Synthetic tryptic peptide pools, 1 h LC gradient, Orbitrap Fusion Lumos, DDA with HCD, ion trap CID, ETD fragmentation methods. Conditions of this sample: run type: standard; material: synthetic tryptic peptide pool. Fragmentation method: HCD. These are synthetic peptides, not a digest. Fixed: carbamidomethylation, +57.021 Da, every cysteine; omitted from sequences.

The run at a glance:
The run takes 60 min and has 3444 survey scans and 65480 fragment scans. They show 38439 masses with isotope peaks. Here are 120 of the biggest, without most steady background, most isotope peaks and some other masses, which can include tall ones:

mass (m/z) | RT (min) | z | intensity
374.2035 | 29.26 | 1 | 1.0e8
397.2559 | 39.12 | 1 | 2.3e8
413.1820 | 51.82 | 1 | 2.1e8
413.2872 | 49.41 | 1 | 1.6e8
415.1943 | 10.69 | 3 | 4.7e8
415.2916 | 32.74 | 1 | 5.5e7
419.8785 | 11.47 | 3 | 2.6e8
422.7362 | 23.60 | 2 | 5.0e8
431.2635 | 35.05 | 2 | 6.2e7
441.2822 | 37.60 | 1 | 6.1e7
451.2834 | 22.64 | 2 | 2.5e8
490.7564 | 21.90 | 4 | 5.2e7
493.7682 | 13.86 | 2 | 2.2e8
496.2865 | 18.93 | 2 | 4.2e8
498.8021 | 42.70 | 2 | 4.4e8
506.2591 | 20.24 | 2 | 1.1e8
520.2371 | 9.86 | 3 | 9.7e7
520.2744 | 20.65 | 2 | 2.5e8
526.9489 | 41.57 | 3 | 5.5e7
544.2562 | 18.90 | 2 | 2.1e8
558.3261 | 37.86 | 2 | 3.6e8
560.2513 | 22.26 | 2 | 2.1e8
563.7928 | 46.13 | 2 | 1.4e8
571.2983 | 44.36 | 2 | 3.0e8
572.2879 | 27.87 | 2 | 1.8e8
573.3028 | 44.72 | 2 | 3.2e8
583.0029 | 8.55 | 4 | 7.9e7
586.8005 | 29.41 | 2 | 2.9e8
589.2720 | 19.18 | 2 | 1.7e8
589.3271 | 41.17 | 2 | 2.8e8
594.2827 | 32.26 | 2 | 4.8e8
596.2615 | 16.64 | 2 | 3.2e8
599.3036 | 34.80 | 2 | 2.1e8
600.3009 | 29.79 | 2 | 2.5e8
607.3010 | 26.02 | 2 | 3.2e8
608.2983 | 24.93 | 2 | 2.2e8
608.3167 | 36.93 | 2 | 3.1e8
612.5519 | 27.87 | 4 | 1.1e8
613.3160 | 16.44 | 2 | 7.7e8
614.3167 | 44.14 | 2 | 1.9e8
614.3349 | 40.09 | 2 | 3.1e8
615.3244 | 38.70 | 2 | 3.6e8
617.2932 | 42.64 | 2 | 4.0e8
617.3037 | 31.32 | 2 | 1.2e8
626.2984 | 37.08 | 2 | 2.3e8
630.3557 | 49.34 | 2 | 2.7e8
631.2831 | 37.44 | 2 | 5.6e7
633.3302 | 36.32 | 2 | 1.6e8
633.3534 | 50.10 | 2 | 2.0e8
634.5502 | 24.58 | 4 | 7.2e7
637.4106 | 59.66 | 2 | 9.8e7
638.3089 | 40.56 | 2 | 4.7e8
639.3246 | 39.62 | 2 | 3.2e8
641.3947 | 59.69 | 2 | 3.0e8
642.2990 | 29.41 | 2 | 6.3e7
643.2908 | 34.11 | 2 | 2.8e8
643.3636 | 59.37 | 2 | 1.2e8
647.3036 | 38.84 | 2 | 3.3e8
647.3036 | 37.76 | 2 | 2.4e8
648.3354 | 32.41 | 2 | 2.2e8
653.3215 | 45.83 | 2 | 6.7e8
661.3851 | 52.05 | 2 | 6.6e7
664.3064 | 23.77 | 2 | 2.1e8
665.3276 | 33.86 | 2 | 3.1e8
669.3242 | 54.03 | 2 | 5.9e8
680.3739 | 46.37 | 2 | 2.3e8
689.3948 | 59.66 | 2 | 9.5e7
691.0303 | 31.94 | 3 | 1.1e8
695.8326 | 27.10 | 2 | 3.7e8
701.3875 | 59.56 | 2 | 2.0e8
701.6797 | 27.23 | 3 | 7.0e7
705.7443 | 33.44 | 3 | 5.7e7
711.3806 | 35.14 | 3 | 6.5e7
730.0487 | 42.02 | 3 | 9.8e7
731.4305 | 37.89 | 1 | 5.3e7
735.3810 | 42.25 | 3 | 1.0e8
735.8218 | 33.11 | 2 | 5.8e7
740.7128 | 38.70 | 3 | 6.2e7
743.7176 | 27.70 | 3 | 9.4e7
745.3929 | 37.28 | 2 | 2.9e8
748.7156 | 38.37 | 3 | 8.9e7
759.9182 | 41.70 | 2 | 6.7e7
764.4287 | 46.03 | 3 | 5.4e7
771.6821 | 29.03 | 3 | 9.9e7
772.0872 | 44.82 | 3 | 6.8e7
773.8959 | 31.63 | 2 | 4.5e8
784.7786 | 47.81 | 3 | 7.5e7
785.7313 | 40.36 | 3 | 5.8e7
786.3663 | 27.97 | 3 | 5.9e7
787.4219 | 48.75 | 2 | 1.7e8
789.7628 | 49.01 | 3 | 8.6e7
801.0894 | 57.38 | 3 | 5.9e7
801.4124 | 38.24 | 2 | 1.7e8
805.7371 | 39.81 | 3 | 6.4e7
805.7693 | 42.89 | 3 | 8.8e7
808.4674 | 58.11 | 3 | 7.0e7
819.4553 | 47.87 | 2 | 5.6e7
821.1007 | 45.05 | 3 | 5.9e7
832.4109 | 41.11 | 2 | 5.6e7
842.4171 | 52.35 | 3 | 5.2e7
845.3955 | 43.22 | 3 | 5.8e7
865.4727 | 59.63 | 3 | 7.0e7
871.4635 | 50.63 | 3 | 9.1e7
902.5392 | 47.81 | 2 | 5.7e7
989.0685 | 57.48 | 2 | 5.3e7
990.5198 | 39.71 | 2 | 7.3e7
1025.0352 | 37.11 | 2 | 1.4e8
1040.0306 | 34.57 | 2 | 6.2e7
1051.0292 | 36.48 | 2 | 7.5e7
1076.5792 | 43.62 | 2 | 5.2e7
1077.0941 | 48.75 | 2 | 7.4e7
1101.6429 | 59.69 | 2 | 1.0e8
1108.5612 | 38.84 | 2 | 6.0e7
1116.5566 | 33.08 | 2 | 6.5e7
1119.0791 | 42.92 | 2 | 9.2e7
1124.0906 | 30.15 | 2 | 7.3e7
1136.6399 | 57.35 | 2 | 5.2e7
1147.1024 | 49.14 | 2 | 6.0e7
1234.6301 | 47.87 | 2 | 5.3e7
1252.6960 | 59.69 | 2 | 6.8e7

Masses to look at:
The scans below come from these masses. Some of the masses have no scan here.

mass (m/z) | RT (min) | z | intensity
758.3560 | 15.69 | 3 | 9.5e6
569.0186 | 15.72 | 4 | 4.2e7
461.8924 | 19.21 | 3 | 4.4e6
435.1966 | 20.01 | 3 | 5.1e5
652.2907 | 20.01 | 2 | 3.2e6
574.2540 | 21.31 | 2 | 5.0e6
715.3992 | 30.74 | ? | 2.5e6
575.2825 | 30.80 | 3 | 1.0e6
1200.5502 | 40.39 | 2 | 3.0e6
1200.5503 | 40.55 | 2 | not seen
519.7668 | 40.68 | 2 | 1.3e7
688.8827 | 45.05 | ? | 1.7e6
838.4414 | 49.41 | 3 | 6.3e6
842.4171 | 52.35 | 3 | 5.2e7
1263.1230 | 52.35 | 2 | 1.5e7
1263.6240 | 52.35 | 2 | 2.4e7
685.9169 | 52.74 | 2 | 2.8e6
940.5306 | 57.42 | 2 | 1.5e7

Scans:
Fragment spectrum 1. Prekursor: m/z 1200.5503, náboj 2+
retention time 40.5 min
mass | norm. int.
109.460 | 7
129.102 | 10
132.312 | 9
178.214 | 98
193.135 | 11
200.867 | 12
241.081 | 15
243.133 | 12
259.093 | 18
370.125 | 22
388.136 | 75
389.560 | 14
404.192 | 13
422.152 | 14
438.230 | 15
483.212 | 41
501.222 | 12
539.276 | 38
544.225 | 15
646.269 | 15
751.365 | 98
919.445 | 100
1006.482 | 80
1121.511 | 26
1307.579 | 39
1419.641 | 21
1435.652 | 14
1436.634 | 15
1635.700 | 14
Rank 1: EEEIYTSLQWDSPAPDTYQK - near certain
Fragment assignments:
  919.445 y8
  751.365 y6
  1006.482 y9
  388.136 b3
  483.212 b4-H2O
  1307.579 y11
  539.276 y4
  1121.511 y10
  370.125 b3-H2O
  259.093 b2
  646.269 b5-H2O
  241.081 b2-H2O
  438.230 y3
  1436.634 y12 isotope
  1435.652 y12
  501.222 b4
  243.133 EI internal
  129.102 y1-H2O

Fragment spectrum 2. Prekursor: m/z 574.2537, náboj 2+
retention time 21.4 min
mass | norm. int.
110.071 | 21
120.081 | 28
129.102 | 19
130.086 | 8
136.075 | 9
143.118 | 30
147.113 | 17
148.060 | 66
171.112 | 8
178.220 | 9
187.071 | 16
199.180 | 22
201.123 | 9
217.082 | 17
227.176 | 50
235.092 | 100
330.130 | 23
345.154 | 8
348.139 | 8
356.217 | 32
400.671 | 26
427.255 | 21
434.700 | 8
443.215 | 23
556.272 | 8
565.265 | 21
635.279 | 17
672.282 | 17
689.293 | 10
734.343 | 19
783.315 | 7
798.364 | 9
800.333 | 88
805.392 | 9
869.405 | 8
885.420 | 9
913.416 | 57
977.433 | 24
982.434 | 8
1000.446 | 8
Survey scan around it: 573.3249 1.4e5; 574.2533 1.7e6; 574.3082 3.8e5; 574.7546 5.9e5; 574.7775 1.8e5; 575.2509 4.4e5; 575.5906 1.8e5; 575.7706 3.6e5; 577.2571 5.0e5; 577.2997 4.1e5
Rank 1: ADFSHNQISE - near certain
Fragment assignments:
  235.092 y2
  800.333 b7
  148.060 y1
  913.416 b8
  120.081 immonium F
  400.671 b7++
  110.071 immonium H
  217.082 y2-H2O
  187.071 b2
  885.420 a8
  201.123 IS internal
  982.434 b9-H2O
  1000.446 b9

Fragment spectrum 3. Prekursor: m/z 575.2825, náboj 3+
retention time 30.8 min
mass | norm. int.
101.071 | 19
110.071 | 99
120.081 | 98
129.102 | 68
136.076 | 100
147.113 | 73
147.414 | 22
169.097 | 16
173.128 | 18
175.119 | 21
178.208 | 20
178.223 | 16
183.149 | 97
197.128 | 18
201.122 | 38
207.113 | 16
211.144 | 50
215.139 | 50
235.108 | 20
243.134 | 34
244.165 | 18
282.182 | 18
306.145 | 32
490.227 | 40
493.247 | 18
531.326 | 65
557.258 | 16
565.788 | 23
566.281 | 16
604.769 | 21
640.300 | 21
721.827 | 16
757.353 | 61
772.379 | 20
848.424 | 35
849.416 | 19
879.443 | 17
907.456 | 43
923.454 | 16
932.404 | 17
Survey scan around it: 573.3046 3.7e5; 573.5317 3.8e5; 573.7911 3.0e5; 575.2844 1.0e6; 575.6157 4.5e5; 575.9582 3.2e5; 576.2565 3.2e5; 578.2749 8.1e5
Rank 1: PLAYALYCGHTACVK - near certain
Fragment assignments:
  136.076 immonium Y
  110.071 immonium H
  183.149 a2
  147.113 y1
  129.102 y1-H2O
  757.353 y13++
  211.144 b2
  306.145 AYA internal
  640.300 y11++
  235.108 AY internal
  772.379 y7
  282.182 b3
  932.404 y8
  207.113 AY-CO internal
  721.827 y12++

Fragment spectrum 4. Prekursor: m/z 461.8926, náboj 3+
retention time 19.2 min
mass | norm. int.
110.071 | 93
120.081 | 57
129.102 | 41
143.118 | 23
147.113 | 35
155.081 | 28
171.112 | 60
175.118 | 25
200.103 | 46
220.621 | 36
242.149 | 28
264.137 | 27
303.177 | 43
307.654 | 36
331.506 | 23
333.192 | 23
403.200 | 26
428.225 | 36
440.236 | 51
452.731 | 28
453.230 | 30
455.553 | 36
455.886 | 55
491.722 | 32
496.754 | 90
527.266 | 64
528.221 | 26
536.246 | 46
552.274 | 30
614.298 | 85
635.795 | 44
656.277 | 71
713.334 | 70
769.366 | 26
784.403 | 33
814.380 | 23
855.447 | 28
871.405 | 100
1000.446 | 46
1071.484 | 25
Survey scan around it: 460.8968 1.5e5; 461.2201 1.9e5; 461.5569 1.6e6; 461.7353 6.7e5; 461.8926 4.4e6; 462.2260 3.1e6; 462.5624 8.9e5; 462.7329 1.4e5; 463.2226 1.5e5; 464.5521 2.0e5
Rank 1: LGAAAEGTGGEHWK - near certain
Fragment assignments:
  871.405 y8
  110.071 immonium H
  713.334 y6
  171.112 b2
  455.886 precursor-H2O+++
  200.103 GAA internal
  536.246 y10++
  1000.446 y9
  635.795 y13++
  129.102 y1-H2O
  147.113 y1
  491.722 y9-H2O++
  552.274 b7-H2O
  242.149 b3
  1071.484 y10
  143.118 a2
  814.380 y7
  333.192 y2

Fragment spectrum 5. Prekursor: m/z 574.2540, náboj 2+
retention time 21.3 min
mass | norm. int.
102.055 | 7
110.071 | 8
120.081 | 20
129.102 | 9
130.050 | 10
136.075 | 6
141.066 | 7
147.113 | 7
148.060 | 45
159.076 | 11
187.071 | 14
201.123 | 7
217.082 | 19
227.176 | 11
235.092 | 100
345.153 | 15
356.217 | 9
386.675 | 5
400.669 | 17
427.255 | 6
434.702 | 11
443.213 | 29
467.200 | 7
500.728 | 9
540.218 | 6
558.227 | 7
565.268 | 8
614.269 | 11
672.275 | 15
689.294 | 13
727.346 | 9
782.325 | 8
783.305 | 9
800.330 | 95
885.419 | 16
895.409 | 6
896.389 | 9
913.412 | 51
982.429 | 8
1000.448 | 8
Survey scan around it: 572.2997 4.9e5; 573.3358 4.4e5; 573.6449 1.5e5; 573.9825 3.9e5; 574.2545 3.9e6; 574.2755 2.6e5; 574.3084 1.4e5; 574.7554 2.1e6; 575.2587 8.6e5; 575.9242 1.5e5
The same precursor as scan 2 and at about the same time. Recurring here: that scan's b2, b7, b7++, b8, b9, y1 and y2.
Rank 1: ADFSHNQISE - near certain
Fragment assignments:
  235.092 y2
  800.330 b7
  913.412 b8
  148.060 y1
  120.081 immonium F
  217.082 y2-H2O
  400.669 b7++
  885.419 a8
  672.275 b6
  187.071 b2
  159.076 a2
  130.050 y1-H2O
  727.346 y6
  500.728 b9++
  783.305 b7-NH3
  896.389 b8-NH3
  982.429 b9-H2O
  1000.448 b9
  110.071 immonium H
  782.325 b7-H2O
  558.227 b5
  201.123 IS internal
  102.055 immonium E
  467.200 SHNQ internal
  540.218 b5-H2O
  895.409 b8-H2O

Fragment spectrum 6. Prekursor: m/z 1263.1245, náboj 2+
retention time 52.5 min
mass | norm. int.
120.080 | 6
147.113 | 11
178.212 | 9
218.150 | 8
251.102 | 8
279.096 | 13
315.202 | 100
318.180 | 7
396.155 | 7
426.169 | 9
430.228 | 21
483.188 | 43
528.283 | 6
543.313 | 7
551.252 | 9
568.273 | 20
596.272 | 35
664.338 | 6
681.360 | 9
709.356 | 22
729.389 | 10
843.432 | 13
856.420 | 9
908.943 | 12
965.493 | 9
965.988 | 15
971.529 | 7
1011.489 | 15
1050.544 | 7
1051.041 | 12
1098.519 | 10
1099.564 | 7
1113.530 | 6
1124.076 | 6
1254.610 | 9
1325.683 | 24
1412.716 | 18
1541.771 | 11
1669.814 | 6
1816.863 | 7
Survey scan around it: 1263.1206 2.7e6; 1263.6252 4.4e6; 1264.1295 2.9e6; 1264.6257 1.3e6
Rank 1: DYFGLLFQESPEQKNWLDPAK - near certain
Fragment assignments:
  315.202 y3
  483.188 b4
  596.272 b5
  1325.683 y11
  709.356 b6
  430.228 y4
  568.273 a5
  1412.716 y12
  965.988 y16++ isotope
  843.432 y7
  279.096 b2
  908.943 y15++
  1051.041 y18++ isotope
  147.113 y1
  1541.771 y13
  729.389 y6
  1254.610 precursor-NH3++
  426.169 b3
  965.493 y16++
  681.360 a6
  856.420 b7
  218.150 y2
  251.102 a2
  971.529 y8
  1050.544 y18++
  318.180 FGL internal
  1816.863 y15
  543.313 y5
  1124.076 y19++
  1113.530 b9
  1669.814 y14
  120.080 immonium F

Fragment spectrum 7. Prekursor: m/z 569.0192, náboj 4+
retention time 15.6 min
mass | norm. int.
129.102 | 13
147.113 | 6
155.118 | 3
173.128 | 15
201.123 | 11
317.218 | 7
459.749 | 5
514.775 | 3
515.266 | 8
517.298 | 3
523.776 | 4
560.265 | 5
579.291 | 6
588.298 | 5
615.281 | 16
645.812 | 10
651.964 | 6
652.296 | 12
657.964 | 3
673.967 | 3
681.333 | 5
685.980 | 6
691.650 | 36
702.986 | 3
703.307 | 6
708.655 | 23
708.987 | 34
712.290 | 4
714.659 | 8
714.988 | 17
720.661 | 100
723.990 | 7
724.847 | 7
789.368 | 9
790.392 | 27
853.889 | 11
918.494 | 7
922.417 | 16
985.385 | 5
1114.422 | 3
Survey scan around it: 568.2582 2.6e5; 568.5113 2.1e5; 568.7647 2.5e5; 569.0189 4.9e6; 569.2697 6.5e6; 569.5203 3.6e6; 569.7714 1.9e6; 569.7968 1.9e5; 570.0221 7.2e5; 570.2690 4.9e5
Rank 1: LSTQHEESADEQKGSEAEGLK - near certain
Fragment assignments:
  720.661 y20+++
  691.650 y19+++
  790.392 y8
  922.417 y17++
  615.281 y17+++
  173.128 a2
  129.102 y1-H2O
  853.889 y16++
  201.123 b2
  645.812 y12++
  789.368 y15++
  515.266 y10-NH3++
  724.847 y14++
  317.218 y3
  918.494 y9
  147.113 y1
  579.291 y11-H2O++
  459.749 y9++
  588.298 y11++
  681.333 y13++
  523.776 y10++
  514.775 y10-H2O++
  657.964 y18+++
  517.298 y5

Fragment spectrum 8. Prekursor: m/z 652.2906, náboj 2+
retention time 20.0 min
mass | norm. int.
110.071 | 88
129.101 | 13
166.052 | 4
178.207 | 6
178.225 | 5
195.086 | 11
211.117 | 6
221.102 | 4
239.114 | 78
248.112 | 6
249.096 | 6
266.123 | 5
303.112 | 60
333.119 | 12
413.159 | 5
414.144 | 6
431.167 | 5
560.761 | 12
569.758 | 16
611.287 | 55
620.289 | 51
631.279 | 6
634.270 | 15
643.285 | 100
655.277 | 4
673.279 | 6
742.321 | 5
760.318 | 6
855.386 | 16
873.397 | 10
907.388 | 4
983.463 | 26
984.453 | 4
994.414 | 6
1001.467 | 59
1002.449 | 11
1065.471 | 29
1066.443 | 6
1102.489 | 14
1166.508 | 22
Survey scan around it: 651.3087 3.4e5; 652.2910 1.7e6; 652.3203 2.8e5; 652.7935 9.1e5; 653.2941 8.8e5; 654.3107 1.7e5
Rank 1: HTASFESIQHM(ox) - near certain
Fragment assignments:
  643.285 precursor-H2O++
  110.071 immonium H
  239.114 b2
  303.112 y2
  1001.467 b9
  620.289 precursor-CH4SO++
  1065.471 y9
  983.463 b9-H2O
  1166.508 y10
  855.386 b8-H2O
  569.758 b10++
  560.761 b10-H2O++
  873.397 b8
  631.279 y5
  414.144 y3-NH3
  760.318 b7
  994.414 y8
  211.117 a2
  673.279 b6
  431.167 y3
  742.321 b7-H2O
  413.159 y3-H2O
  266.123 QH internal
  221.102 b2-H2O
  166.052 y1
  907.388 y7
  984.453 b9-NH3
  655.277 b6-H2O

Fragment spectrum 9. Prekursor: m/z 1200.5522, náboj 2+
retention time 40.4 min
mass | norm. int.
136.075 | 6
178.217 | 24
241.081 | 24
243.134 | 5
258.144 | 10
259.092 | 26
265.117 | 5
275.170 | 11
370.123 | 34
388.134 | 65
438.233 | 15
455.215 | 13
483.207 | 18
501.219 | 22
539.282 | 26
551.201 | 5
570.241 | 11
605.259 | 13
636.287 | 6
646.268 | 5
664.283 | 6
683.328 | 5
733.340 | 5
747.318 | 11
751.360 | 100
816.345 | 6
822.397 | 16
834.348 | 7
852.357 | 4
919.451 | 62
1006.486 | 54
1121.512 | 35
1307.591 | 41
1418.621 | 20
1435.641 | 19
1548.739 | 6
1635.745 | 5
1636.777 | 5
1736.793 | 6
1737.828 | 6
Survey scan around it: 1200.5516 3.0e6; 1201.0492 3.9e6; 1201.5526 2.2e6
The same precursor as scan 1 and at about the same time. Recurring here: that scan's y3, y4, y6, y8, y9, y10, y11 and y12.
Rank 1: EEEIYTSLQWDSPAPDTYQK - near certain
Fragment assignments:
  751.360 y6
  388.134 b3
  919.451 y8
  1006.486 y9
  1307.591 y11
  1121.512 y10
  370.123 b3-H2O
  539.282 y4
  259.092 b2
  241.081 b2-H2O
  501.219 b4
  1418.621 y12-NH3
  1435.641 y12
  483.207 b4-H2O
  822.397 y7
  438.233 y3
  605.259 PDTYQ internal
  747.318 b6-H2O
  275.170 y2
  258.144 y2-NH3
  834.348 b7-H2O
  664.283 b5
  136.075 immonium Y
  1548.739 y13
  1736.793 y15
  636.287 y5-H2O
  733.340 y6-H2O
  646.268 b5-H2O
  1635.745 y14
  265.117 YT internal
  243.134 EI internal
  852.357 b7

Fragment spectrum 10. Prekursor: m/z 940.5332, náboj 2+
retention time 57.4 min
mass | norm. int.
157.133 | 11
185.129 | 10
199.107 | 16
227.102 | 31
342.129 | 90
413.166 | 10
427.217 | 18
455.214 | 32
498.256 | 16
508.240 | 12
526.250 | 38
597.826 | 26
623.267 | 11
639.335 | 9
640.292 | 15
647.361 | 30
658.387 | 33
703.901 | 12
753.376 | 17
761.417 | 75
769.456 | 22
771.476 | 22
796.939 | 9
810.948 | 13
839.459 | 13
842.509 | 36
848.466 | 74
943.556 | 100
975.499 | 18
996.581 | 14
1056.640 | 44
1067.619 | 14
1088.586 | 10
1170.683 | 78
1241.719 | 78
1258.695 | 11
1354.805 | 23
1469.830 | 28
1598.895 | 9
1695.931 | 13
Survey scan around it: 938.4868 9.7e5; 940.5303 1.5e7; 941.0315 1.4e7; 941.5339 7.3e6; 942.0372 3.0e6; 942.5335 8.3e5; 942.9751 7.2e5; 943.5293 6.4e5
Rank 1: LAPEDLANLTALRVLDVG - near certain
Fragment assignments:
  943.556 y9
  342.129 PED internal
  1170.683 y11
  1241.719 y12
  848.466 y16++
  1056.640 y10
  526.250 b5
  842.509 y8
  658.387 y6
  455.214 PEDL internal
  227.102 PE internal
  1469.830 y14
  1354.805 y13
  771.476 y7
  199.107 PE-CO internal
  498.256 a5
  640.292 PEDLAN internal
  1695.931 y16
  839.459 y16-H2O++
  508.240 b5-H2O
  157.133 a2
  185.129 b2
  413.166 APED internal
  639.335 b6

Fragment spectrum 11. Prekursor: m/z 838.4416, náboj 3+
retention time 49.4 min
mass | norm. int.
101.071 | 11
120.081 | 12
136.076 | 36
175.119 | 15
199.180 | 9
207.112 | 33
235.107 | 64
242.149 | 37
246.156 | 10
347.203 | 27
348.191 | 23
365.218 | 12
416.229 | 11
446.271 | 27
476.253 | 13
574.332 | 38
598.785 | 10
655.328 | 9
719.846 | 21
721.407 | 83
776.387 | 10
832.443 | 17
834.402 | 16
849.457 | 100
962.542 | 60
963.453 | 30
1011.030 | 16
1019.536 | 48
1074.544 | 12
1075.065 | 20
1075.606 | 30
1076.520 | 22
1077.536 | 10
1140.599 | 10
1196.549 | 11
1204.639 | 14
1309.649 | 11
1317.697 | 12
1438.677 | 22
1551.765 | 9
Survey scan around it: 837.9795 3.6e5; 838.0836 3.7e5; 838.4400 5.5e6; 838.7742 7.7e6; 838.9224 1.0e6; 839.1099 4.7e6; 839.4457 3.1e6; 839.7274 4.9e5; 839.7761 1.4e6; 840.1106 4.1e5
Rank 1: YALQPLDHEELELLQFQVTAR - near certain
Fragment assignments:
  849.457 y7
  721.407 y6
  235.107 b2
  962.542 y8
  1019.536 y17++
  574.332 y5
  242.149 LQ internal
  136.076 immonium Y
  207.112 a2
  347.203 y3
  446.271 y4
  348.191 b3
  1438.677 b12
  719.846 b12++
  1075.065 b18-H2O++
  832.443 precursor-H2O+++
  1011.030 y17-NH3++
  175.119 y1
  476.253 b4
  120.081 immonium F
  1074.544 y18-H2O++
  416.229 y7-H2O++
  101.071 immonium Q
  1309.649 b11
  1196.549 b10
  246.156 y2
  598.785 b10++
  776.387 b13++
  1551.765 b13
  655.328 b11++

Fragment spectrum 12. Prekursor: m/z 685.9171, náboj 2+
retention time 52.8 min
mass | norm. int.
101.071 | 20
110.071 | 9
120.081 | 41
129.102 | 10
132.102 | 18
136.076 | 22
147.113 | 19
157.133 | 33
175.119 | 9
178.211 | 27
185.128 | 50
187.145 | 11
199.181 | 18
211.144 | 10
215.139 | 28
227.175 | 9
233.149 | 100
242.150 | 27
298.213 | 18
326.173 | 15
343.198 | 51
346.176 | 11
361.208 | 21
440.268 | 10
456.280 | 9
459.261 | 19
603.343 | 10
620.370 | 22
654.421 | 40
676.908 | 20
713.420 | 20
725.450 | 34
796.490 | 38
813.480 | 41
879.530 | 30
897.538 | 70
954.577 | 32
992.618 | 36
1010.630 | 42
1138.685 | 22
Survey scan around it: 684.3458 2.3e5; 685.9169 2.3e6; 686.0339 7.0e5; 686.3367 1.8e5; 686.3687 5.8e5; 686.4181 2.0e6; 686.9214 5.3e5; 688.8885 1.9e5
Rank 1: ALLEKVAATLQTL - near certain
Fragment assignments:
  233.149 y2
  897.538 b9
  343.198 y3-H2O
  185.128 b2
  1010.630 b10
  654.421 b6
  796.490 b8
  992.618 b10-H2O
  725.450 b7
  157.133 a2
  879.530 b9-H2O
  215.139 y2-H2O
  242.150 LQ internal
  1138.685 b11
  620.370 b12++
  361.208 y3
  676.908 precursor-H2O++
  101.071 immonium Q
  199.181 LL-CO internal
  298.213 b3
  132.102 y1
  440.268 b9-H2O++
  456.280 y4-H2O
  227.175 LL internal

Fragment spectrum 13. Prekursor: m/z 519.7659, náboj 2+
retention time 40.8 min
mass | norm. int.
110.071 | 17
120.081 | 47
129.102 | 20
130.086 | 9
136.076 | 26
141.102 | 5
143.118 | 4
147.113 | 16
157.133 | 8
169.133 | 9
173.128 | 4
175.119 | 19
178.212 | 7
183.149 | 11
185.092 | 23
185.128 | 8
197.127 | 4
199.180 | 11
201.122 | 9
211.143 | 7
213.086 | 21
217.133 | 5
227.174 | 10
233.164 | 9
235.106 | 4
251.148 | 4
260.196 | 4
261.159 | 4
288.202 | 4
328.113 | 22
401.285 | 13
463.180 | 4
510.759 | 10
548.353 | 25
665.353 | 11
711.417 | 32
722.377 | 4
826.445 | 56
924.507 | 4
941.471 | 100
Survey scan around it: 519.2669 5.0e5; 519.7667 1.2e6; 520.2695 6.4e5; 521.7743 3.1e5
Rank 1: PDDYFLLR - near certain
Fragment assignments:
  941.471 y7
  826.445 y6
  120.081 immonium F
  711.417 y5
  136.076 immonium Y
  548.353 y4
  185.092 a2
  328.113 b3
  213.086 b2
  175.119 y1
  401.285 y3
  199.180 LL-CO internal
  227.174 LL internal
  510.759 precursor-H2O++
  233.164 FL-CO internal
  288.202 y2
  261.159 FL internal

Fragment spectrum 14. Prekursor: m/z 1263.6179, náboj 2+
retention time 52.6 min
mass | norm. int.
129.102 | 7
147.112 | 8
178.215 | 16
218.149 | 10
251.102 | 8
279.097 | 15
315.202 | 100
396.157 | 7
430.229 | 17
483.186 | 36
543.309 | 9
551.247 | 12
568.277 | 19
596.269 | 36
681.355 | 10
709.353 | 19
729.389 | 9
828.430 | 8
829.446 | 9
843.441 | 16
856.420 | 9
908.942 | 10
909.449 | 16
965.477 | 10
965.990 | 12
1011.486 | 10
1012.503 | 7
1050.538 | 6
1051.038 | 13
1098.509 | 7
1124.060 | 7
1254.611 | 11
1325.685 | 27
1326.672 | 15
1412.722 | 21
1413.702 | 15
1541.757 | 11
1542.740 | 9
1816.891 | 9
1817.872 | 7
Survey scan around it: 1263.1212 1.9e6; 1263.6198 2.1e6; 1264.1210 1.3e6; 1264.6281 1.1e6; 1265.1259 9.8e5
Rank 1: DYFGLLFQESPEQKNWLDPAK as its M+1 isotope - very likely
Fragment assignments:
  315.202 y3
  483.186 b4
  596.269 b5
  1325.685 y11
  1412.722 y12
  568.277 a5
  709.353 b6
  430.229 y4
  843.441 y7
  909.449 y15++ isotope
  279.097 b2
  1326.672 y11 isotope
  1051.038 y18++ isotope
  965.990 y16++ isotope
  1254.611 precursor-NH3++
  1541.757 y13
  908.942 y15++
  965.477 y16++
  218.149 y2
  681.355 a6
  856.420 b7
  1816.891 y15
  543.309 y5
  829.446 a7 isotope
  1542.740 y13 isotope
  729.389 y6
  147.112 y1
  251.102 a2
  828.430 a7
  1124.060 y19++
  1817.872 y15 isotope
  129.102 y1-H2O
  1050.538 y18++

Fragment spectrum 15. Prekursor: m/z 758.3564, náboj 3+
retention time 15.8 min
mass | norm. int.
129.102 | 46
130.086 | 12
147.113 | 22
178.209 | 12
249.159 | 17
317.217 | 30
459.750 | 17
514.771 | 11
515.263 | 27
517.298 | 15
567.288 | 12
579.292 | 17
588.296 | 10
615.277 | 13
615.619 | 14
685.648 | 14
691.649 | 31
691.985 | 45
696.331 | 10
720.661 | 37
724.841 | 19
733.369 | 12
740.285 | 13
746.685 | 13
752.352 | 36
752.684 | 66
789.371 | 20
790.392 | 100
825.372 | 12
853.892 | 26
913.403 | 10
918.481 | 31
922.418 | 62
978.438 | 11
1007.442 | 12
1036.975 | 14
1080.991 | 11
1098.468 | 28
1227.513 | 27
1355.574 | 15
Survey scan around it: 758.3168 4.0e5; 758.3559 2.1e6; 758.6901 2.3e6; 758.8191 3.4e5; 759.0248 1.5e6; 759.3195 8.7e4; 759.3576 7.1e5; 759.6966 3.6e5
Same neutral mass as scan 7, in a different charge state and at about the same time. Shared peaks include scan 7's y9++, y11++, y14++, y15++, y16++, y17++, y19+++ and y20+++.
Rank 1: LSTQHEESADEQKGSEAEGLK - near certain
Fragment assignments:
  790.392 y8
  752.684 precursor-NH3+++
  922.418 y17++
  129.102 y1-H2O
  691.985 y19+++ isotope
  720.661 y20+++
  752.352 precursor-H2O+++
  691.649 y19+++
  918.481 y9
  317.217 y3
  1098.468 b10
  1227.513 b11
  515.263 y10-NH3++
  853.892 y16++
  147.113 y1
  789.371 y15++
  724.841 y14++
  579.292 y11-H2O++
  459.750 y9++
  1355.574 b12
  517.298 y5
  1036.975 y19++
  567.288 b5
  825.372 b7
  1007.442 b19++
  733.369 y7
  130.086 y1-NH3
  514.771 y10-H2O++
  588.296 y11++
  913.403 y17-H2O++
  696.331 b6

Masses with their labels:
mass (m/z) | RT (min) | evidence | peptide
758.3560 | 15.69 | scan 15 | LSTQHEESADEQKGSEAEGLK
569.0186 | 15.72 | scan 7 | LSTQHEESADEQKGSEAEGLK
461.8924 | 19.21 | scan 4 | LGAAAEGTGGEHWK
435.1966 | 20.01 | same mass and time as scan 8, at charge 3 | HTASFESIQHM(ox)
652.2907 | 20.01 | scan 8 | HTASFESIQHM(ox)
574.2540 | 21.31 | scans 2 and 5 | ADFSHNQISE
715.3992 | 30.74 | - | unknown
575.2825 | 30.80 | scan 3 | PLAYALYCGHTACVK
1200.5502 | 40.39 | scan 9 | EEEIYTSLQWDSPAPDTYQK
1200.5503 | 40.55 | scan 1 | EEEIYTSLQWDSPAPDTYQK
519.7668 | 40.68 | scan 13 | PDDYFLLR
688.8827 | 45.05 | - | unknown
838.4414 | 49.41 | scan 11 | YALQPLDHEELELLQFQVTAR
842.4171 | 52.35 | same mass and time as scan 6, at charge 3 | DYFGLLFQESPEQKNWLDPAK
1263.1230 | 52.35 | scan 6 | DYFGLLFQESPEQKNWLDPAK
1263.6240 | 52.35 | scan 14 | DYFGLLFQESPEQKNWLDPAK as its M+1 isotope
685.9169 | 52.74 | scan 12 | ALLEKVAATLQTL
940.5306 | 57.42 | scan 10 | LAPEDLANLTALRVLDVG